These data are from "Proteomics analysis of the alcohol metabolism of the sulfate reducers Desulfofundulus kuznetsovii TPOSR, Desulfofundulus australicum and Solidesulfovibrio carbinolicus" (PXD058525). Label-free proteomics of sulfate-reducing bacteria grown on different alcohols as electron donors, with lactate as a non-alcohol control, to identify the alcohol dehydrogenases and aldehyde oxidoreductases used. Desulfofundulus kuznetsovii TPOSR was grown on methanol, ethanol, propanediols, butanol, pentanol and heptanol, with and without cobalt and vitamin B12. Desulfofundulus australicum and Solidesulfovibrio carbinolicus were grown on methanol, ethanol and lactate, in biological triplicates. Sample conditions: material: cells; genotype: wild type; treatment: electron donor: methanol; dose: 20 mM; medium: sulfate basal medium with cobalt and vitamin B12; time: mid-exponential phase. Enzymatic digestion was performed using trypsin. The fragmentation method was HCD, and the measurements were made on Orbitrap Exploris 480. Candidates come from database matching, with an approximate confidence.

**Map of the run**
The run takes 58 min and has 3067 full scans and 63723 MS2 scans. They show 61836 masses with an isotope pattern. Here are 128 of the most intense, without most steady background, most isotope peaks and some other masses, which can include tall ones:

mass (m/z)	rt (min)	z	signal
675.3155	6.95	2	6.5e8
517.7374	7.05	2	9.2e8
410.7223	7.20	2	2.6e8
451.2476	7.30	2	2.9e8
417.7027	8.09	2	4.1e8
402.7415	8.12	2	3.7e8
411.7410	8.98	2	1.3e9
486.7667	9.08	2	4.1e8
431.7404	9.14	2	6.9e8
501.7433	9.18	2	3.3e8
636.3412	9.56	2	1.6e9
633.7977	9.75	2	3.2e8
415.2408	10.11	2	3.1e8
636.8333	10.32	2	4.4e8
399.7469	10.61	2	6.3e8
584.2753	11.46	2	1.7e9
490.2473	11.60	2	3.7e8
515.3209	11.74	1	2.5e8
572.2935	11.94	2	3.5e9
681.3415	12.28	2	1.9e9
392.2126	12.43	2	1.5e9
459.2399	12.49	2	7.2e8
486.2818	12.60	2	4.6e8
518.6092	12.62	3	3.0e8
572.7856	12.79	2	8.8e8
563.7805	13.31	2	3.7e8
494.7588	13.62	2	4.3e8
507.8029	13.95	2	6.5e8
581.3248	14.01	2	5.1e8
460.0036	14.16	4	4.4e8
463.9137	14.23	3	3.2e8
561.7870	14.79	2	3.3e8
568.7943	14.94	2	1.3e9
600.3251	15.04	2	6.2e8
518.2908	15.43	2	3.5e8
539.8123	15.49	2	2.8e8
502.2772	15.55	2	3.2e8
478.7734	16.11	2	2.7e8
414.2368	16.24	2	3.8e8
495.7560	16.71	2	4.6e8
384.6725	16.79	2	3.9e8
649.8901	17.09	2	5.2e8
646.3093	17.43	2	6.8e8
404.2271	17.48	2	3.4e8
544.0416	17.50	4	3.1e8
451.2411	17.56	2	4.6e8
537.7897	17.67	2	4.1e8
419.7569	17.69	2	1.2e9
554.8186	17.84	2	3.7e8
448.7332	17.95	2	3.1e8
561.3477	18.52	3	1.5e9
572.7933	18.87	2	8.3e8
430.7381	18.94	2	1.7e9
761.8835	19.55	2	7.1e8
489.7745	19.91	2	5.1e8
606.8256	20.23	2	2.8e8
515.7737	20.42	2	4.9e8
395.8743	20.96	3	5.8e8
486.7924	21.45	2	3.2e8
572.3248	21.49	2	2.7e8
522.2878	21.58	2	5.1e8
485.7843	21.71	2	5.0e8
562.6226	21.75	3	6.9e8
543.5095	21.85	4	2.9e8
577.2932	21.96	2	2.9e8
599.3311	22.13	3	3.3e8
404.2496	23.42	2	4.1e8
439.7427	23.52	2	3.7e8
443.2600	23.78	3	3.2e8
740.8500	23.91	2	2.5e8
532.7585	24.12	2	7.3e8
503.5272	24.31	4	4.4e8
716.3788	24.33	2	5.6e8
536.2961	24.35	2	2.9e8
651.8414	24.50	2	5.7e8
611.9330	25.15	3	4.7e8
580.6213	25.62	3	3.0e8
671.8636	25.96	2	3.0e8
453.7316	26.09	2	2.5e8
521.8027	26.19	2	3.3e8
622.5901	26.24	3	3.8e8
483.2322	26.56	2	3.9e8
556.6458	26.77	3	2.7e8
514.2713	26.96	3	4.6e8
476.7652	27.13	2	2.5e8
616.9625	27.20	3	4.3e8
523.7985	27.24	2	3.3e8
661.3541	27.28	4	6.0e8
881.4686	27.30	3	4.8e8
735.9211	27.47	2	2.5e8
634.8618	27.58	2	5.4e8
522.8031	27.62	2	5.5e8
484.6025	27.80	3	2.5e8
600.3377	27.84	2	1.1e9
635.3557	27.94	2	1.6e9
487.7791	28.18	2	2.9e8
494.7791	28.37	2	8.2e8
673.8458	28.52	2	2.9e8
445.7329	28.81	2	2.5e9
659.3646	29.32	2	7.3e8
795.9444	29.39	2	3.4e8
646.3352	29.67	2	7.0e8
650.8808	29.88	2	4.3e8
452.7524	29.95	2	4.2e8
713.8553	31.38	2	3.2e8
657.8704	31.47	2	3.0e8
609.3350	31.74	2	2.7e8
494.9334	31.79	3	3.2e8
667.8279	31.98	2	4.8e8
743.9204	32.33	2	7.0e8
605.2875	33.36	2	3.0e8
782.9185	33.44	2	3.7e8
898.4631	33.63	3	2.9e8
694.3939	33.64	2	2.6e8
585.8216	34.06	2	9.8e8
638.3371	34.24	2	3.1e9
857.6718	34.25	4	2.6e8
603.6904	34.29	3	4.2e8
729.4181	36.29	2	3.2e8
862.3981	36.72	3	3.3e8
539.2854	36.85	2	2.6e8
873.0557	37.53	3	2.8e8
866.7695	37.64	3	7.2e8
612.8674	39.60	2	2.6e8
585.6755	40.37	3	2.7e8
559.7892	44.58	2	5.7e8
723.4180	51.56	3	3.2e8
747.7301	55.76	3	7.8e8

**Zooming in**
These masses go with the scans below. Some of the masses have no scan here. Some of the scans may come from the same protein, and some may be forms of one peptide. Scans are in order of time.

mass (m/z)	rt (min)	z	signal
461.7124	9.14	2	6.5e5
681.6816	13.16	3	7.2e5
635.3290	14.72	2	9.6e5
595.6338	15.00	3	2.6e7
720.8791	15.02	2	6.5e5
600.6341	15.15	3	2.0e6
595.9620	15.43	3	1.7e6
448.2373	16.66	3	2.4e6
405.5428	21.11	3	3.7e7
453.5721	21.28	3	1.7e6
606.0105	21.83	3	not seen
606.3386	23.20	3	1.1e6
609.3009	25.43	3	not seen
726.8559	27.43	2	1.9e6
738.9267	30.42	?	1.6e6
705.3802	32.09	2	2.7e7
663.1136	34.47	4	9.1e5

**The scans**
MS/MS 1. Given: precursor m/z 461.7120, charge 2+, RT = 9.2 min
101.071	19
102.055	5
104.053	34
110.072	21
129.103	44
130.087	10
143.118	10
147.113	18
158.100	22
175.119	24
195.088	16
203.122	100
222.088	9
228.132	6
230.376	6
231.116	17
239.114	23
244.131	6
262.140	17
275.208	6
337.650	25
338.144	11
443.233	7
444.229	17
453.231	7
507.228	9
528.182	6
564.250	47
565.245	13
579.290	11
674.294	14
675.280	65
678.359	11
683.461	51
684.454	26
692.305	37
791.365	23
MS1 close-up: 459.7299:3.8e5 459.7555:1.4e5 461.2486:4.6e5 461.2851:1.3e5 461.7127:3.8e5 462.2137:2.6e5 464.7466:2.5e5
Assignments: imm Q = 101.071, imm M = 104.053, y1-H2O = 129.103, y1-NH3 = 130.087, y1 = 147.113, a2 = 203.122, b2 = 231.116, y2-H2O = 244.131, y2 = 262.140, y7-H2O^2 = 337.650, y7-NH3^2 = 338.144, y5 = 507.228, y6 = 564.250, y7-H2O = 674.294, y7-NH3 = 675.280, y7 = 692.305, y8 = 791.365
Possible identities:
1. MVQGGGMDK | 99%
From: Peptidyl-prolyl cis-trans isomerase (C3Y92_08645, A0A4P6I0N0, Solidesulfovibrio carbinolicus)

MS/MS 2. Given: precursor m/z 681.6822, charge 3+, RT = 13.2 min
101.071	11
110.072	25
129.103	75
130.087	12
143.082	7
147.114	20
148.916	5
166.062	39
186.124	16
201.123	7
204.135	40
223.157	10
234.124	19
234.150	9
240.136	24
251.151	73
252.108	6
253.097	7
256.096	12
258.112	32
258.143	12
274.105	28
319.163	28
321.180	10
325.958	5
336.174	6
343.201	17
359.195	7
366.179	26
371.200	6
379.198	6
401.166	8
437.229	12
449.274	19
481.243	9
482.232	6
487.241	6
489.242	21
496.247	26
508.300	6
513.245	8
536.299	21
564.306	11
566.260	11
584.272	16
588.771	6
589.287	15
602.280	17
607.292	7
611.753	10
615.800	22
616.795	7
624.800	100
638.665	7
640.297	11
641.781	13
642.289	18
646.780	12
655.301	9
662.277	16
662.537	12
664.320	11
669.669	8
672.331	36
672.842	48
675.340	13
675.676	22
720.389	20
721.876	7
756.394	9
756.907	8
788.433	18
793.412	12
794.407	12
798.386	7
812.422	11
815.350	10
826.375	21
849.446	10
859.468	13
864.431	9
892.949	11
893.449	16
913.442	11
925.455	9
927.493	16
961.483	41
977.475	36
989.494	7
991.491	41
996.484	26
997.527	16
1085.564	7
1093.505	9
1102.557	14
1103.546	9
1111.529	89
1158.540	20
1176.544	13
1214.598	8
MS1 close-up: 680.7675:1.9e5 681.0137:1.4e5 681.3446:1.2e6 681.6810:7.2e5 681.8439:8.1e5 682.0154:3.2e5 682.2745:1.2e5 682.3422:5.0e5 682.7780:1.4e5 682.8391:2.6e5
Assignments: imm Q = 101.071, y1-H2O = 129.103, y1-NH3 = 130.087, y1 = 147.114, b2-H2O = 240.136, b2 = 258.143, b6-H2O = 584.272, b6 = 602.280, y11-NH3^2 = 607.292, y11^2 = 615.800, p-H2O^3 = 675.340, p-NH3^3 = 675.676, y14^2 = 756.394, y7 = 788.433, b8-H2O = 794.407, b8 = 812.422, y8 = 859.468, y16^2 = 864.431, y17^2 = 892.949, y17^2 isotope = 893.449, y10 = 1102.557
Possible identities:
1. EKGTDAPIQNEADNGLKNK selected as M+1 | 90%
From: Peptidyl-prolyl cis-trans isomerase (C3Y92_08645, A0A4P6I0N0, Solidesulfovibrio carbinolicus)

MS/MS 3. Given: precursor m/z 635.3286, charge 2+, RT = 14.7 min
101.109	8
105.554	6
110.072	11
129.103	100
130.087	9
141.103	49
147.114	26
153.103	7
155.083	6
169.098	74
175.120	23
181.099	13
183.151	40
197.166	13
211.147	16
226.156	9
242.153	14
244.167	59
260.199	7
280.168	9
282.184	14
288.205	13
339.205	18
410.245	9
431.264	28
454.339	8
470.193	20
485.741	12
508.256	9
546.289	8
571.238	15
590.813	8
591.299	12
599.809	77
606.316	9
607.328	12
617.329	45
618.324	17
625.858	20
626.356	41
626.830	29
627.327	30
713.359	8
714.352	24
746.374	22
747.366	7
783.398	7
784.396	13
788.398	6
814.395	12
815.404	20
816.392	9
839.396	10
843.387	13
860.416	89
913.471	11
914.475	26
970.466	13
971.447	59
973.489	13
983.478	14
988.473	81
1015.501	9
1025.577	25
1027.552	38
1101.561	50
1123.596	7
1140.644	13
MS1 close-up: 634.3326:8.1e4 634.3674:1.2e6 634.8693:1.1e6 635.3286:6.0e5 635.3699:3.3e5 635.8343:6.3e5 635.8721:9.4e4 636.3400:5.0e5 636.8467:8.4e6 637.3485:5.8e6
Assignments: imm K = 101.109, y1-H2O = 129.103, y1-NH3 = 130.087, a2 = 141.103, y1 = 147.114, b2 = 169.098, internal-PI-CO = 183.151, internal-PI = 211.147, internal-IQ = 242.153, y2 = 260.199, b3 = 282.184, internal-PIQ = 339.205, b4 = 410.245, y4 = 431.264, y9-H2O^2 = 485.741, y5 = 546.289, y11-H2O^2 = 590.813, y11-NH3^2 = 591.299, y11^2 = 599.809, y6 = 617.329, y7 = 746.374, b8 = 839.396, y8-NH3 = 843.387, y8 = 860.416, y9-H2O = 970.466, y9-NH3 = 971.447, y9 = 988.473, y10 = 1101.561
Possible identities:
1. APIQNEADNGLK | 99%
From: Peptidyl-prolyl cis-trans isomerase (C3Y92_08645, A0A4P6I0N0, Solidesulfovibrio carbinolicus)

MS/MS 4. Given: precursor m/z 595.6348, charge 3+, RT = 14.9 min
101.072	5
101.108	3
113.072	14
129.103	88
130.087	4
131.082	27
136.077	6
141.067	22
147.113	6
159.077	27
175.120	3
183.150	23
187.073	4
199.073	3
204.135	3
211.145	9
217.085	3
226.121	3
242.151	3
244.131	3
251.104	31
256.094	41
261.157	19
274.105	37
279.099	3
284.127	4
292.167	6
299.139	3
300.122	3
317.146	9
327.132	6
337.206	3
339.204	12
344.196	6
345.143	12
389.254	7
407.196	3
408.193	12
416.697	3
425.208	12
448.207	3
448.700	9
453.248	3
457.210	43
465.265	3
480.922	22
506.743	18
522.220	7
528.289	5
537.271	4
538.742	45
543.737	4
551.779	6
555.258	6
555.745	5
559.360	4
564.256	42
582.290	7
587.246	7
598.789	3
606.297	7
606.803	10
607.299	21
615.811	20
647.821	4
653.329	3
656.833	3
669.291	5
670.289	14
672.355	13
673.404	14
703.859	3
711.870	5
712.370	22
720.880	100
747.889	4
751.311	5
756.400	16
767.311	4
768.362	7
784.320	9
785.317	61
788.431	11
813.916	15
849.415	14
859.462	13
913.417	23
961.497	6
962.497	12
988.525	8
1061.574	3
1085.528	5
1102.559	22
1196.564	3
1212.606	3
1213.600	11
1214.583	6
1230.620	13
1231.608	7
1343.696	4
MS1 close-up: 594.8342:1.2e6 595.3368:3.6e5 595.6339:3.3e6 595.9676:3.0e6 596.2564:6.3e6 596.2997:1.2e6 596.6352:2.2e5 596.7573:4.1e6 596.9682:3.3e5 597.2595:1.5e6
Assignments: imm Q = 101.072, imm K = 101.108, y1-H2O = 129.103, y1-NH3 = 130.087, y2^2 = 131.082, b2-H2O = 141.067, y1 = 147.113, b2 = 159.077, internal-PI-CO = 183.150, internal-DA = 187.073, internal-TD-H2O = 199.073, internal-PI = 211.145, internal-TD = 217.085, internal-IQ = 242.151, y2-NH3 = 244.131, b3-H2O = 256.094, y2 = 261.157, b3 = 274.105, internal-DAP = 284.127, a4 = 317.146, b4-H2O = 327.132, y6^2 = 337.206, internal-PIQ = 339.204, b4 = 345.143, y3 = 389.254, internal-PIQN = 453.248, b6-H2O = 537.271, y10^2 = 551.779, y5 = 559.360, internal-PIQNE = 582.290, y11-H2O^2 = 606.803, y11-NH3^2 = 607.299, y11^2 = 615.811, internal-PIQNEA = 653.329, y12^2 = 672.355, y6 = 673.404, y13-H2O^2 = 711.870, y13-NH3^2 = 712.370, y13^2 = 720.880, y14-NH3^2 = 747.889, y14^2 = 756.400, y7 = 788.431, y15^2 = 813.916, y8 = 859.462, y10-NH3 = 1085.528, y10 = 1102.559, y11-H2O = 1212.606, y11-NH3 = 1213.600, y11 = 1230.620, y12 = 1343.696
Possible identities:
1. GTDAPIQNEADNGLKNK | 99%
From: Peptidyl-prolyl cis-trans isomerase (C3Y92_08645, A0A4P6I0N0, Solidesulfovibrio carbinolicus)
Further peaks fit a co-eluting peptide: DYKDFDM[Oxidation]GGK/2 at m/z 596.26, with y2 = 204.135, b2 = 279.099, b3 = 407.196, y4 = 408.193, b4 = 522.220, b5 = 669.291, y6 = 670.289, b6 = 784.320, y7 = 785.317, y8 = 913.417

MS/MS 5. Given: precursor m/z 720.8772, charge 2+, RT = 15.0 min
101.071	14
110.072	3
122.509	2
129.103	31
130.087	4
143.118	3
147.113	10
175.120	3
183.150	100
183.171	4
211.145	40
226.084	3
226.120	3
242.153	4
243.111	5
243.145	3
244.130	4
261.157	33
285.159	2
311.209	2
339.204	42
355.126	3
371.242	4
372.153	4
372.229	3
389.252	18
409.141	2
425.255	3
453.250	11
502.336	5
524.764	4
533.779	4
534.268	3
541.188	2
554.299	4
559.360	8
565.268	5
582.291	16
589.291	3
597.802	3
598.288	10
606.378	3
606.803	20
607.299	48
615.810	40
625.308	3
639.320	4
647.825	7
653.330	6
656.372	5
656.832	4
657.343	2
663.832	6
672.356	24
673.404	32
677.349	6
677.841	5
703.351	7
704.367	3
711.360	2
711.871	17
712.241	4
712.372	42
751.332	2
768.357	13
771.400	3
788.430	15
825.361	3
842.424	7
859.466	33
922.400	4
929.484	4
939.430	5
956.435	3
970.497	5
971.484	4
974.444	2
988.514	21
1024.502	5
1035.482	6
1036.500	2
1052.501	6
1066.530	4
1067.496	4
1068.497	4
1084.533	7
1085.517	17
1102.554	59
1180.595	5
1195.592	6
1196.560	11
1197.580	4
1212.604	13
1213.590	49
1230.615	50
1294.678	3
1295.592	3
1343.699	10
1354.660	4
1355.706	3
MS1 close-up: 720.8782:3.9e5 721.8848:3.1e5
Against scan 4, this peptide measures about 344.14 Da lighter. The two peak together, so the shorter may have broken off the longer in the ion source. Recurring here: scan 4's y6, y7, y8, y10, y11, y11^2, y12 and y12^2.
Assignments: imm Q = 101.071, y1-H2O = 129.103, y1-NH3 = 130.087, y1 = 147.113, a2 = 183.150, b2 = 211.145, internal-IQ = 242.153, internal-QN = 243.111, y2-H2O = 243.145, y2-NH3 = 244.130, y2 = 261.157, internal-NGL = 285.159, a3 = 311.209, b3 = 339.204, y3-H2O = 371.242, internal-QNE = 372.153, y3-NH3 = 372.229, y3 = 389.252, a4 = 425.255, b4 = 453.250, y4 = 502.336, a5 = 554.299, y5 = 559.360, b5-NH3 = 565.268, b5 = 582.291, y11-H2O^2 = 606.803, y11-NH3^2 = 607.299, y11^2 = 615.810, b12-NH3^2 = 639.320, b12^2 = 647.825, b6 = 653.330, y6-NH3 = 656.372, y12-NH3^2 = 663.832, y12^2 = 672.356, y6 = 673.404, p-H2O^2 = 711.871, p-NH3^2 = 712.372, b7-NH3 = 751.332, b7 = 768.357, y7-NH3 = 771.400, y7 = 788.430, y8 = 859.466, b9-NH3 = 922.400, b9 = 939.430, y9-H2O = 970.497, y9-NH3 = 971.484, y9 = 988.514, b10-NH3 = 1035.482, b10 = 1052.501, y10-H2O = 1084.533, y10-NH3 = 1085.517, y10 = 1102.554, b11 = 1180.595, y11-H2O = 1212.604, y11-NH3 = 1213.590, y11 = 1230.615, y12 = 1343.699
Possible identities:
1. PIQNEADNGLKNK | 99%
From: Peptidyl-prolyl cis-trans isomerase (C3Y92_08645, A0A4P6I0N0, Solidesulfovibrio carbinolicus)

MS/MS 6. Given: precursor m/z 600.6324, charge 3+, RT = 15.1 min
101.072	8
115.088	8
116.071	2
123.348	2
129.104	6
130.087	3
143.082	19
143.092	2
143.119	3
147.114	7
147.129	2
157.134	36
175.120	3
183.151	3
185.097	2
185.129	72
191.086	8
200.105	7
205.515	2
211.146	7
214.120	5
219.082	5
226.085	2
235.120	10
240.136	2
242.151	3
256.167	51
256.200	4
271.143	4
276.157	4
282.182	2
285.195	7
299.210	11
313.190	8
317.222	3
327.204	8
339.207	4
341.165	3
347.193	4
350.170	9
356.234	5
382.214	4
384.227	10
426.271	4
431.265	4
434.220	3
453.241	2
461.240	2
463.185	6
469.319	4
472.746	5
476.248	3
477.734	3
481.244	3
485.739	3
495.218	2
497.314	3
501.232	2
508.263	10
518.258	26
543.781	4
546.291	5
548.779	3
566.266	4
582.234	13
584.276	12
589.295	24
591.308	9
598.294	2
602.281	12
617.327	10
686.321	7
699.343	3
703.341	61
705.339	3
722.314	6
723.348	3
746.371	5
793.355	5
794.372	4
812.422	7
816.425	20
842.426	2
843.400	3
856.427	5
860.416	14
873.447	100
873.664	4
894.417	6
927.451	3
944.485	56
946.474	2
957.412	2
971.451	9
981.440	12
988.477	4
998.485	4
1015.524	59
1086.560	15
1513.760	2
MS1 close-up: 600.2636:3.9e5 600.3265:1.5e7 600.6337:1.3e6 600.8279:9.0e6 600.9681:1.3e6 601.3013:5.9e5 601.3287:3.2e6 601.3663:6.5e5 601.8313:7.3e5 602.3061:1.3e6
Against scan 3, the neutral mass is about 530.23 Da heavier. The peaks in common include scan 3's y1, y4, y5, y6, y7, y8 and y9. Shifted by that mass: that scan's b2 to 699.343 (b7 here), b3 to 812.422 (b8 here).
Assignments: imm Q = 101.072, y1-H2O = 129.104, y1-NH3 = 130.087, y1 = 147.114, b2-H2O = 240.136, y3-H2O = 299.210, y3 = 317.222, b7-H2O^2 = 341.165, b7^2 = 350.170, y4 = 431.265, y9-H2O^2 = 485.739, y5 = 546.291, b6-H2O = 584.276, b6 = 602.281, y6 = 617.327, b7 = 699.343, y7 = 746.371, b8 = 812.422, y8-NH3 = 843.400, y8 = 860.416, y9-NH3 = 971.451, y9 = 988.477
Possible identities:
1. EKGTDAPIQNEADNGLK | 90%
From: Peptidyl-prolyl cis-trans isomerase (C3Y92_08645, A0A4P6I0N0, Solidesulfovibrio carbinolicus)
Further peaks fit a co-eluting peptide: LAAAGLNAGNAEK/2 at m/z 600.32, with b2 = 185.129, b3 = 256.167, y2 = 276.157, b4 = 327.204, y3 = 347.193, b5 = 384.227, y4 = 461.240, b6 = 497.314, y5 = 518.258, y6 = 589.295, y7 = 703.341, y8 = 816.425, y9 = 873.447, y10 = 944.485, y11 = 1015.524, y12 = 1086.560

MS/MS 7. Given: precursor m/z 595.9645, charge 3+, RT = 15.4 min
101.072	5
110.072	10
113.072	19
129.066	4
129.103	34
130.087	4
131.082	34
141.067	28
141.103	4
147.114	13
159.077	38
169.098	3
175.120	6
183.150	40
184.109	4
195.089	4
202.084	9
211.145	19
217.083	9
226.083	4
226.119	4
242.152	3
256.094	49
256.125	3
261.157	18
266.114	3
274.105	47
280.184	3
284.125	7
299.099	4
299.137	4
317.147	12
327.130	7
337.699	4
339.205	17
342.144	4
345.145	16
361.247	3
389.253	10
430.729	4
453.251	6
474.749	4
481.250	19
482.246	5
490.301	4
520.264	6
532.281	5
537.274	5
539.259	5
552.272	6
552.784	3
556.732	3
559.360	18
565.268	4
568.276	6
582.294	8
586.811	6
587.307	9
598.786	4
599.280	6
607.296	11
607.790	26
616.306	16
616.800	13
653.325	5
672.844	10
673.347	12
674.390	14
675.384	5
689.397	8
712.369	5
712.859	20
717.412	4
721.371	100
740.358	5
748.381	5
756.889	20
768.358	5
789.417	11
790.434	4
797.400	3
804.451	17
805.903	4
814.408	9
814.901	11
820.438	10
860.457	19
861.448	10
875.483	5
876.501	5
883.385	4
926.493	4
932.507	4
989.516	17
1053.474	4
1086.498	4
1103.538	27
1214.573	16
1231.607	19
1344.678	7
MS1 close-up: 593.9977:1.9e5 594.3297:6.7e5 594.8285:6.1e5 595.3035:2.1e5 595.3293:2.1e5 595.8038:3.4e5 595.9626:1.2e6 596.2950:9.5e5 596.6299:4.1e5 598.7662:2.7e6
Against scan 4, this peptide measures about 0.99 Da heavier. Recurring here: scan 4's b2, b3, b4, y1, y2, y2^2, y3 and y5. Moved by the same mass, divided by the ion's charge: that scan's y6 to 674.390, y6^2 to 337.699, y7 to 789.417, y8 to 860.457, y10 to 1103.538.
Assignments: imm Q = 101.072, y1-H2O = 129.103, y1-NH3 = 130.087, y2^2 = 131.082, b2-H2O = 141.067, internal-AP-CO = 141.103, y1 = 147.114, b2 = 159.077, internal-AP = 169.098, internal-PI-CO = 183.150, internal-PI = 211.145, internal-TD = 217.083, internal-IQ = 242.152, b3-H2O = 256.094, y2 = 261.157, b3 = 274.105, y5^2 = 280.184, internal-DAP = 284.125, a4 = 317.147, b4-H2O = 327.130, y6^2 = 337.699, internal-PIQ = 339.205, b4 = 345.145, y3 = 389.253, y8^2 = 430.729, internal-PIQN = 453.251, b6-H2O = 537.274, y10^2 = 552.272, y5 = 559.360, internal-PIQNE = 582.294, y11-H2O^2 = 607.296, y11-NH3^2 = 607.790, y11^2 = 616.306, internal-PIQNEA = 653.325, y12^2 = 672.844, y12^2 isotope = 673.347, y6 = 674.390, y13-H2O^2 = 712.369, y13-NH3^2 = 712.859, y13^2 = 721.371, y14-NH3^2 = 748.381, y14^2 = 756.889, y7 = 789.417, y15-NH3^2 = 805.903, y15^2 = 814.408, y8 = 860.457, y10-NH3 = 1086.498, y10 = 1103.538, y11-NH3 = 1214.573, y11 = 1231.607, y12 = 1344.678
Possible identities:
1. GTDAPIQNEADN[Deamidated]GLKNK | 99%
From: Peptidyl-prolyl cis-trans isomerase (C3Y92_08645, A0A4P6I0N0, Solidesulfovibrio carbinolicus)

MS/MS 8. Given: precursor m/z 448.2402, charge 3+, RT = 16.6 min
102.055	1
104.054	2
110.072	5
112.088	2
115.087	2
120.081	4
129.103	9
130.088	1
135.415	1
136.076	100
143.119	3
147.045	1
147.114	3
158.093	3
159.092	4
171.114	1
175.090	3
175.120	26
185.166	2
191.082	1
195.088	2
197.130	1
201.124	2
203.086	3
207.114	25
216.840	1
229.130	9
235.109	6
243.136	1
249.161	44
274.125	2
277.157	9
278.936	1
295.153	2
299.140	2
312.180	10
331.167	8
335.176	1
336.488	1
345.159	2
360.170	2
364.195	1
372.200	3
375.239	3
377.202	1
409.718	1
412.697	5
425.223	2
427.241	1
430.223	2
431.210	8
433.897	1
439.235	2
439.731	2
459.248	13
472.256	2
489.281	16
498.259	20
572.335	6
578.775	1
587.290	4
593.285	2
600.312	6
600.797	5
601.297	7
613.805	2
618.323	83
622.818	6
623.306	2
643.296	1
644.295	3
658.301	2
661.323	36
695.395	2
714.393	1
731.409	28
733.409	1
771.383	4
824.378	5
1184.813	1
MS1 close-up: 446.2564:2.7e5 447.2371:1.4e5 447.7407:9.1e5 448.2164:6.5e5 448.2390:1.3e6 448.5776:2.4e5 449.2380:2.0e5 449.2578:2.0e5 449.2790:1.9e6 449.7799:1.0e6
Assignments: imm H = 110.072, imm R-NH3 = 112.088, imm F = 120.081, imm Y = 136.076, y1-NH3 = 158.093, y1 = 175.120, y2-NH3 = 295.153, y2 = 312.180, y3 = 459.248, y4 = 572.335, b6 = 658.301, b7 = 771.383
Possible identities:
1. KGHYDGLIFHR | 65%
From: Peptidyl-prolyl cis-trans isomerase (C3Y92_08645, A0A4P6I0N0, Solidesulfovibrio carbinolicus), if the peptide is right

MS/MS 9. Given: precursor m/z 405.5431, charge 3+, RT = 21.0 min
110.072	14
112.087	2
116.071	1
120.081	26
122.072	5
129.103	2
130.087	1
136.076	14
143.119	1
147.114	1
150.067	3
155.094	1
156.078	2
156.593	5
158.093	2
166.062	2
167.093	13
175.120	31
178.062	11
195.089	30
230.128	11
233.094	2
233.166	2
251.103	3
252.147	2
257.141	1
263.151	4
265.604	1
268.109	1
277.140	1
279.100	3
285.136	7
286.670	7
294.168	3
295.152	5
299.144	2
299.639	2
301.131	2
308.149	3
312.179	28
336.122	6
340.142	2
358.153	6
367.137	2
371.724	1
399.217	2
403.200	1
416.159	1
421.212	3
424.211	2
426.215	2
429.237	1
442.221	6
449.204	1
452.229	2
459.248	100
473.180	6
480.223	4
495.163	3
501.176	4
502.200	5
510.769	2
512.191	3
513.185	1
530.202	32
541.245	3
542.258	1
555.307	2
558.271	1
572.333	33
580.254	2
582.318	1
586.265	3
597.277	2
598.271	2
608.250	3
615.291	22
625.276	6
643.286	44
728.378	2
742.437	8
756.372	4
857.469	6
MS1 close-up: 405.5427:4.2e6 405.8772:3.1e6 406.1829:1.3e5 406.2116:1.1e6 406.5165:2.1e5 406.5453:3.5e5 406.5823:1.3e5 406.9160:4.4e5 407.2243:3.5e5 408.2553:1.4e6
Assignments: imm H = 110.072, imm R-NH3 = 112.087, imm F = 120.081, imm Y = 136.076, y2^2 = 156.593, y1-NH3 = 158.093, a2 = 167.093, y1 = 175.120, b2 = 195.089, y3^2 = 230.128, internal-YD-CO = 251.103, internal-FH-CO = 257.141, b5^2 = 265.604, internal-YD = 279.100, internal-FH = 285.136, y4^2 = 286.670, y2-H2O = 294.168, y2-NH3 = 295.152, internal-HY = 301.131, y2 = 312.179, internal-YDG = 336.122, b3-H2O = 340.142, b3 = 358.153, y6^2 = 371.724, internal-HYD = 416.159, y7^2 = 429.237, y3-NH3 = 442.221, internal-YDGL = 449.204, b8^2 = 452.229, y3 = 459.248, b4 = 473.180, y8^2 = 510.769, b5-H2O = 512.191, b5 = 530.202, y4-NH3 = 555.307, y4 = 572.333, a6 = 615.291, b6-H2O = 625.276, b6 = 643.286, a7 = 728.378, y6 = 742.437, b7 = 756.372, y7 = 857.469
Possible identities:
1. GHYDGLIFHR | 99%
From: Peptidyl-prolyl cis-trans isomerase (C3Y92_08645, A0A4P6I0N0, Solidesulfovibrio carbinolicus)

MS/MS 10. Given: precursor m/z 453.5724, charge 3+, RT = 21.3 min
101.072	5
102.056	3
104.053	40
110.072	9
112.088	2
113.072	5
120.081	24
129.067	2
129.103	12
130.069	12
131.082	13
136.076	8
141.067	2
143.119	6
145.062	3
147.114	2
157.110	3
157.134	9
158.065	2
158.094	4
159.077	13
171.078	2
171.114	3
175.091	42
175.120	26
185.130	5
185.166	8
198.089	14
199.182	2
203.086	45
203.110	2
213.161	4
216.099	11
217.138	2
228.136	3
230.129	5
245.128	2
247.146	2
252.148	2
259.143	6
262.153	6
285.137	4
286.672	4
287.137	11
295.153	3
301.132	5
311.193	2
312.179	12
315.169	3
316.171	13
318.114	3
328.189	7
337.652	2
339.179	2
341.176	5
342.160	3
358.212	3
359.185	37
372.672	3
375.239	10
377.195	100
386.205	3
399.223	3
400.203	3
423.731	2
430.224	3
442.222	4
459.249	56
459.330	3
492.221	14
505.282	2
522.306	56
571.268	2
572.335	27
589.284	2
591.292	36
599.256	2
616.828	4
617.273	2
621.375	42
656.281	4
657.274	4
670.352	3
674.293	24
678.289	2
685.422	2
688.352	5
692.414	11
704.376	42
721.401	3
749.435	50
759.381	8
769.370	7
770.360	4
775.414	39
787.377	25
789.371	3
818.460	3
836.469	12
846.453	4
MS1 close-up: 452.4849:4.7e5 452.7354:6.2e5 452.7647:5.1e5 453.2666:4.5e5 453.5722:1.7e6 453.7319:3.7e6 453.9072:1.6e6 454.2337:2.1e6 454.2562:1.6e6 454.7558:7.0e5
Relative to scan 9, this peptide measures about 144.09 Da heavier. Shared peaks include scan 9's y1, y2, y3, y3^2, y4 and y4^2. Moved by the same mass, divided by the ion's charge: scan 9's b2 to 339.179 (b3 here), b4 to 617.273 (b5 here), b5 to 674.293 (b6 here), b5^2 to 337.652 (b6^2 here), b6 to 787.377 (b7 here).
Assignments: imm H = 110.072, imm R-NH3 = 112.088, imm F = 120.081, imm Y = 136.076, y1-H2O = 157.110, y1-NH3 = 158.094, y1 = 175.120, y3^2 = 230.129, y4^2 = 286.672, y2-NH3 = 295.153, y2 = 312.179, b6^2 = 337.652, b3 = 339.179, y3-NH3 = 442.222, y3 = 459.249, y4 = 572.335, b5-H2O = 599.256, b5 = 617.273, b6-H2O = 656.281, b6-NH3 = 657.274, b6 = 674.293, y5 = 685.422, a7 = 759.381, b7-H2O = 769.370, b7-NH3 = 770.360, b7 = 787.377
Possible identities:
1. KGH[Oxidation]YDGLIFHR | 70%
From: Peptidyl-prolyl cis-trans isomerase (C3Y92_08645, A0A4P6I0N0, Solidesulfovibrio carbinolicus), if the peptide is right

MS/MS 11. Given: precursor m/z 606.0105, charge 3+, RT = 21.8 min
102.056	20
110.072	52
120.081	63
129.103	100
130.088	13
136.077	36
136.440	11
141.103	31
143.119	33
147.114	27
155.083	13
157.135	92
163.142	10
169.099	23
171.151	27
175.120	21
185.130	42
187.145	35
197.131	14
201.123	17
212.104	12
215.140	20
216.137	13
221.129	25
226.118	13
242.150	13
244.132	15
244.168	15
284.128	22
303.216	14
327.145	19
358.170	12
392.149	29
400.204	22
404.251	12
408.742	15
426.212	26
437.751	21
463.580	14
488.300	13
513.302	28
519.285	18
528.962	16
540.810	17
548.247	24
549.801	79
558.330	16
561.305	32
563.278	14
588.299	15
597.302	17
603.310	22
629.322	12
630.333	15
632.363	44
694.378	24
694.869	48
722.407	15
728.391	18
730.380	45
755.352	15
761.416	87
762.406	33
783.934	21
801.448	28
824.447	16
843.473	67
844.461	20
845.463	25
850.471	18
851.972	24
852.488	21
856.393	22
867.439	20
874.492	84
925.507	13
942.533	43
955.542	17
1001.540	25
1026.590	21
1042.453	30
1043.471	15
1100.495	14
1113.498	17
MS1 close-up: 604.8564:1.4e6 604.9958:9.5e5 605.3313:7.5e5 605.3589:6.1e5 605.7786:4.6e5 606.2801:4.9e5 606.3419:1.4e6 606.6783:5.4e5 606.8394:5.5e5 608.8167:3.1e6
Assignments: imm E = 102.056, y1-H2O = 129.103, y1-NH3 = 130.088, y1 = 147.114, a2 = 187.145, b2-H2O = 197.131, b2 = 215.140, y3 = 404.251, y7^2 = 437.751, y4 = 519.285, b5 = 558.330, y5 = 632.363, b7 = 730.380, y6 = 761.416, y14^2 = 801.448, b8 = 843.473, y15^2 = 851.972, y7 = 874.492, b9-NH3 = 925.507, b9 = 942.533, y8-H2O = 955.542
Possible identities:
1. LTTNKGDIVIELDKEK | 99%
From: Peptidyl-prolyl cis-trans isomerase (C3Y92_08645, A0A4P6I0N0, Solidesulfovibrio carbinolicus)

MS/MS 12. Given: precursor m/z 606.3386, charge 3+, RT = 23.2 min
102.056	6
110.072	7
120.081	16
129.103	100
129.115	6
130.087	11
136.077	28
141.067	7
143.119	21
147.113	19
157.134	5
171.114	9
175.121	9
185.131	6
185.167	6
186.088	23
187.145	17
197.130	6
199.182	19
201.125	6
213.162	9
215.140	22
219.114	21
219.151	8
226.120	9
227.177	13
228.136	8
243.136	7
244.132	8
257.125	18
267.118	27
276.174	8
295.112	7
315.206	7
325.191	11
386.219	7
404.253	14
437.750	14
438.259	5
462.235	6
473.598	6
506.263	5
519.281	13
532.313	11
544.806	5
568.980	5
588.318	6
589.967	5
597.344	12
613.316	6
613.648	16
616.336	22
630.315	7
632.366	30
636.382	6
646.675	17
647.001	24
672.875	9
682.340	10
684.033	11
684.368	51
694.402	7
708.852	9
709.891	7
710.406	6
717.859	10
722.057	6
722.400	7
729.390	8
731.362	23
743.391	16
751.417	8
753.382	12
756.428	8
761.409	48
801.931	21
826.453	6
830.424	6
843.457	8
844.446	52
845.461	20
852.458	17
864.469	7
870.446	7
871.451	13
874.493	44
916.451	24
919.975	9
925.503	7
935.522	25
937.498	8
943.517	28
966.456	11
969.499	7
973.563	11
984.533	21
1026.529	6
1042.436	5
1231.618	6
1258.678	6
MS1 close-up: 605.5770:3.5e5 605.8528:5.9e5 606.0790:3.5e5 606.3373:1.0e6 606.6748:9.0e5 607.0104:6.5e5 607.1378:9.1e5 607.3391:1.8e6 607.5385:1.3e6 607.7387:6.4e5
Relative to scan 11, the neutral mass is about 0.98 Da heavier. Recurring here: scan 11's b2, y1, y3, y4, y5, y6, y7 and y7^2. Moved by the same mass, divided by the ion's charge: that scan's b7 to 731.362, b8 to 844.446, b9 to 943.517, y14^2 to 801.931, y15^2 to 852.458.
Assignments: imm E = 102.056, y1-H2O = 129.103, y1-NH3 = 130.087, y1 = 147.113, a2 = 187.145, b2-H2O = 197.130, b2 = 215.140, y3 = 404.253, y7^2 = 437.750, y4 = 519.281, b6 = 616.336, y5 = 632.366, b7 = 731.362, y6-H2O = 743.391, y13^2 = 751.417, y6 = 761.409, y14^2 = 801.931, y15-H2O^2 = 843.457, b8 = 844.446, y15^2 = 852.458, y7 = 874.493, b9-H2O = 925.503, b9 = 943.517, y8 = 973.563
Possible identities:
1. LTTN[Deamidated]KGDIVIELDKEK | 95%
From: Peptidyl-prolyl cis-trans isomerase (C3Y92_08645, A0A4P6I0N0, Solidesulfovibrio carbinolicus)

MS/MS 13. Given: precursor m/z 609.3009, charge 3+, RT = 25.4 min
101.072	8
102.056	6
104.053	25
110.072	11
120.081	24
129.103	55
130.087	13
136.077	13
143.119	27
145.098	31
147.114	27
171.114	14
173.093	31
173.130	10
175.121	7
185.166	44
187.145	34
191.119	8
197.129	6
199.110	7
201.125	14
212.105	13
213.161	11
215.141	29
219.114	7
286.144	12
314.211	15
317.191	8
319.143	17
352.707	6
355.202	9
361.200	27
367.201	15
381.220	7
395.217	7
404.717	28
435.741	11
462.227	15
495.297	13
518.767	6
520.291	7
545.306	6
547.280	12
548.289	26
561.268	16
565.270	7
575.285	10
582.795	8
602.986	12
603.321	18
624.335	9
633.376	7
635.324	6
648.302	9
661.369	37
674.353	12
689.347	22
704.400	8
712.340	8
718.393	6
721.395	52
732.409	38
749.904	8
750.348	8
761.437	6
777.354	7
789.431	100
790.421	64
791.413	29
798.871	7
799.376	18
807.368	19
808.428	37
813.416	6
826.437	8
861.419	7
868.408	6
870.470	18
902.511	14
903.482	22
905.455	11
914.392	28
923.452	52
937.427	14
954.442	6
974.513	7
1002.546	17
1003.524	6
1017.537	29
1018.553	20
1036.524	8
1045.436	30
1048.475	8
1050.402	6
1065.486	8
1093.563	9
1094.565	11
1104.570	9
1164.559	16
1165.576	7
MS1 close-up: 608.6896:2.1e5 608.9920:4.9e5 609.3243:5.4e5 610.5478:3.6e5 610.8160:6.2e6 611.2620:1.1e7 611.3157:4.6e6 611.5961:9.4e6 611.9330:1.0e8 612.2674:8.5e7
Assignments: imm Q = 101.072, imm M = 104.053, imm F = 120.081, y1-H2O = 129.103, y1-NH3 = 130.087, y1 = 147.114, a2 = 185.166, b2 = 213.161, b4-NH3 = 367.201, y4 = 520.291, y5 = 635.324, y12^2 = 648.302, y14^2 = 750.348, y15^2 = 807.368, y9 = 937.427, y10 = 1065.486, y11 = 1164.559
Possible identities:
1. VINGFMVQGGGMDKNMK | 90%
From: Peptidyl-prolyl cis-trans isomerase (C3Y92_08645, A0A4P6I0N0, Solidesulfovibrio carbinolicus)
Further peaks fit a co-eluting peptide: IRDYLAGLDSPEKGYK/3 at m/z 608.99, with y4 = 495.297, b4 = 548.289, y5 = 624.335, b5 = 661.369, y6 = 721.395, b6 = 732.409, b7 = 789.431, y7 = 808.428, b8 = 902.511, y8 = 923.452, b9 = 1017.537, y10 = 1093.563, b10 = 1104.570

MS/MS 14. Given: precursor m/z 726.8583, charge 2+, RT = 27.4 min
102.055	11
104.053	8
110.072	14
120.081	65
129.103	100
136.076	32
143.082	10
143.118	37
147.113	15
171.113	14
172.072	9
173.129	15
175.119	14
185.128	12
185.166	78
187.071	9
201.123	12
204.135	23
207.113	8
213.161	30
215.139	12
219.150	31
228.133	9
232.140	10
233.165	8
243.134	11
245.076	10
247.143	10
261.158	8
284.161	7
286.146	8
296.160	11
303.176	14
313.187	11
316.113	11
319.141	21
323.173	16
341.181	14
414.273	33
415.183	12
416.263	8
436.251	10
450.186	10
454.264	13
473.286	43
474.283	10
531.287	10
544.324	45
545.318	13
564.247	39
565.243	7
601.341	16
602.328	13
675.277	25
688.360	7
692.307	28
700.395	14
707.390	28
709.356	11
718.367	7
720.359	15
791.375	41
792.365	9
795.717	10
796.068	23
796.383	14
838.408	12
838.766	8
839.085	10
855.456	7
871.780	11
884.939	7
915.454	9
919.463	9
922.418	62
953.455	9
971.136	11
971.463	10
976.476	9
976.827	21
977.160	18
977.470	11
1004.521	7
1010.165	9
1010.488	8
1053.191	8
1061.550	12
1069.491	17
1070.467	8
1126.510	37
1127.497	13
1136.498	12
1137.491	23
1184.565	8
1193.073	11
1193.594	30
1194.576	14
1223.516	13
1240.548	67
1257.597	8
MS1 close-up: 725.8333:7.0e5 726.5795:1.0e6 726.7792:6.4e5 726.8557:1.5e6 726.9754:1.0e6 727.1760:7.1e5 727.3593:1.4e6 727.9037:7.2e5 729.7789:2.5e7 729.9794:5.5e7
Against scan 13, the neutral mass is about 373.18 Da lighter. Shared peaks include scan 13's b2 and y1. Moved by the same mass: scan 13's y9 to 564.247 (y6 here), y10 to 692.307 (y7 here), y11 to 791.375 (y8 here).
Assignments: imm M = 104.053, imm F = 120.081, y1-H2O = 129.103, y1 = 147.113, internal-GGG = 172.072, a2 = 185.166, b2 = 213.161, internal-NGF = 319.141, internal-NGFM = 450.186, b5 = 531.287, y6 = 564.247, y7-NH3 = 675.277, y7 = 692.307, y8 = 791.375, y9 = 922.418, y10 = 1069.491, y11 = 1126.510, y12-NH3 = 1223.516, y12 = 1240.548
Possible identities:
1. VINGFMVQGGGMDK | 99%
From: Peptidyl-prolyl cis-trans isomerase (C3Y92_08645, A0A4P6I0N0, Solidesulfovibrio carbinolicus)

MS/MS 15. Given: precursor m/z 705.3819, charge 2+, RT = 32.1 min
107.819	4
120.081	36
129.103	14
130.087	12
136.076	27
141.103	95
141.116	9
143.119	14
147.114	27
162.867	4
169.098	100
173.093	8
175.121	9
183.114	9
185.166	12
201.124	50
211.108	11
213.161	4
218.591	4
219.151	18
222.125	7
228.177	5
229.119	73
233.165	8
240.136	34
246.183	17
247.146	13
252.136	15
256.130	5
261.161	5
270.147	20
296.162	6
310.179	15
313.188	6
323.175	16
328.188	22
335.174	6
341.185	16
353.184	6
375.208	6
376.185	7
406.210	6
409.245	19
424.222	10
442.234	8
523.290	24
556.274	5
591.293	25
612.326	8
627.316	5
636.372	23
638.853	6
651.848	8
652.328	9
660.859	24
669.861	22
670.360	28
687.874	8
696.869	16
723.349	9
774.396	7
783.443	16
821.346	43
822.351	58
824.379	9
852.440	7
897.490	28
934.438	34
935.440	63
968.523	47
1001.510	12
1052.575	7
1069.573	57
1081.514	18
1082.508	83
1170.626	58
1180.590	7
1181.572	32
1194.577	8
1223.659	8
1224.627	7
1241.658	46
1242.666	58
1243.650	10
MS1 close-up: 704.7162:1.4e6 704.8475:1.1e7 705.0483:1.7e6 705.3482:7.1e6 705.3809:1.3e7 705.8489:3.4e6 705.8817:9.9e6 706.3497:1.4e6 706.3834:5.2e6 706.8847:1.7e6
Assignments: imm F = 120.081, y1-H2O = 129.103, y1-NH3 = 130.087, imm Y = 136.076, a2 = 141.103, y1 = 147.114, b2 = 169.098, internal-AT = 173.093, b3-H2O = 222.125, internal-FL-CO = 233.165, b3 = 240.136, y2 = 246.183, internal-PAT-H2O = 252.136, internal-FL = 261.161, internal-PAT = 270.147, a4 = 313.188, b4-H2O = 323.175, b4 = 341.185, y3 = 409.245, b5-H2O = 424.222, b5 = 442.234, y4 = 523.290, internal-PATTAN = 556.274, y11-H2O^2 = 612.326, b7 = 627.316, y5 = 636.372, y12-H2O^2 = 660.859, y12^2 = 669.861, y12^2 isotope = 670.360, p-NH3^2 = 696.869, y6 = 783.443, y7 = 897.490, y8 = 968.523, b10 = 1001.510, y9 = 1069.573, y10 = 1170.626, y11-H2O = 1223.659, y11-NH3 = 1224.627, y11 = 1241.658, y11 isotope = 1242.666
Possible identities:
1. APATTANFLNYVK | 99%
From: Peptidyl-prolyl cis-trans isomerase (C3Y92_08645, A0A4P6I0N0, Solidesulfovibrio carbinolicus)
Further peaks fit a co-eluting peptide: EVVFLDDGEMVR/2 at m/z 704.85, with y1 = 175.121, b2 = 229.119, b3 = 328.188, y5 = 591.293, y7 = 821.346, y8 = 934.438

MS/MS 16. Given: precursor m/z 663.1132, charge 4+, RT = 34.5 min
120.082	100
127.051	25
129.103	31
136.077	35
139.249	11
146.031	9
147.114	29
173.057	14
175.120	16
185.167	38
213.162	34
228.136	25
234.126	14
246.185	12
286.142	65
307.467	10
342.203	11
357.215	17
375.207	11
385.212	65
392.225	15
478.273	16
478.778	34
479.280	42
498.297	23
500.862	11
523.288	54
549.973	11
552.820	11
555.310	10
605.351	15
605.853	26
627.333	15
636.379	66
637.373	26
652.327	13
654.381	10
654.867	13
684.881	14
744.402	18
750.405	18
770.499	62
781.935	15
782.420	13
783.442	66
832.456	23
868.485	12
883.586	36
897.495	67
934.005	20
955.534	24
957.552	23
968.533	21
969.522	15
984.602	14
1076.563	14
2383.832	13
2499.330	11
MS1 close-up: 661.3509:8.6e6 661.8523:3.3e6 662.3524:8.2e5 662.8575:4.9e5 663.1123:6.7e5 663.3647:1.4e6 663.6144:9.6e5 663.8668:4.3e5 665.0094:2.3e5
Against scan 15, this peptide measures about 1239.67 Da heavier. Shared peaks include scan 15's y1, y2, y4, y5, y6, y7 and y8.
Assignments: imm F = 120.082, y1-H2O = 129.103, imm Y = 136.077, y1 = 147.114, b2 = 173.057, internal-IV-CO = 185.167, internal-IV = 213.162, internal-LN = 228.136, y2 = 246.185, b3 = 286.142, internal-VIE = 342.203, a4 = 357.215, internal-NFL = 375.207, b4 = 385.212, y6^2 = 392.225, b5 = 498.297, y4 = 523.288, b6 = 627.333, y5 = 636.379, b15-H2O^2 = 781.935, b15-NH3^2 = 782.420, y6 = 783.442, b16-H2O^2 = 832.456, y7 = 897.495, b18^2 = 934.005, y8 = 968.533, y19^2 = 1076.563
Possible identities:
1. GDIVIELDKEKAPATTANFLNYVK | 99%
From: Peptidyl-prolyl cis-trans isomerase (C3Y92_08645, A0A4P6I0N0, Solidesulfovibrio carbinolicus)

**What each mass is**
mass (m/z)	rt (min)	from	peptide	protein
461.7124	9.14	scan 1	MVQGGGMDK	Peptidyl-prolyl cis-trans isomerase (A0A4P6I0N0)
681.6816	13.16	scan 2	EKGTDAPIQNEADNGLKNK selected as M+1	Peptidyl-prolyl cis-trans isomerase (A0A4P6I0N0)
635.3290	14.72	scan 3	APIQNEADNGLK	Peptidyl-prolyl cis-trans isomerase (A0A4P6I0N0)
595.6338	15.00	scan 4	GTDAPIQNEADNGLKNK	Peptidyl-prolyl cis-trans isomerase (A0A4P6I0N0)
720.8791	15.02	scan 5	PIQNEADNGLKNK	Peptidyl-prolyl cis-trans isomerase (A0A4P6I0N0)
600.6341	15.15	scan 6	EKGTDAPIQNEADNGLK	Peptidyl-prolyl cis-trans isomerase (A0A4P6I0N0)
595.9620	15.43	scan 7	GTDAPIQNEADN[Deamidated]GLKNK	Peptidyl-prolyl cis-trans isomerase (A0A4P6I0N0)
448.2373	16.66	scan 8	KGHYDGLIFHR (uncertain)	Peptidyl-prolyl cis-trans isomerase (A0A4P6I0N0), if the peptide is right
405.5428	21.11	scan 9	GHYDGLIFHR	Peptidyl-prolyl cis-trans isomerase (A0A4P6I0N0)
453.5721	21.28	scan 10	KGH[Oxidation]YDGLIFHR (uncertain)	Peptidyl-prolyl cis-trans isomerase (A0A4P6I0N0), if the peptide is right
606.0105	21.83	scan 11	LTTNKGDIVIELDKEK	Peptidyl-prolyl cis-trans isomerase (A0A4P6I0N0)
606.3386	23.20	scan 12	LTTN[Deamidated]KGDIVIELDKEK	Peptidyl-prolyl cis-trans isomerase (A0A4P6I0N0)
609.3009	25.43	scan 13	VINGFMVQGGGMDKNMK	Peptidyl-prolyl cis-trans isomerase (A0A4P6I0N0)
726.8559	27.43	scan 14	VINGFMVQGGGMDK	Peptidyl-prolyl cis-trans isomerase (A0A4P6I0N0)
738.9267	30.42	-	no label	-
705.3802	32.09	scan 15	APATTANFLNYVK	Peptidyl-prolyl cis-trans isomerase (A0A4P6I0N0)
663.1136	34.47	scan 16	GDIVIELDKEKAPATTANFLNYVK	Peptidyl-prolyl cis-trans isomerase (A0A4P6I0N0)

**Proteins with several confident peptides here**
- Scans 1, 2, 3, 4, 5, 6, 7, 9, 11, 12, 13, 14, 15 and 16: 12 peptides of Peptidyl-prolyl cis-trans isomerase (C3Y92_08645, A0A4P6I0N0, Solidesulfovibrio carbinolicus). These scans cover residues 41-69 and 71-116 of its 202 residues. Scans 8 and 10 may belong here too.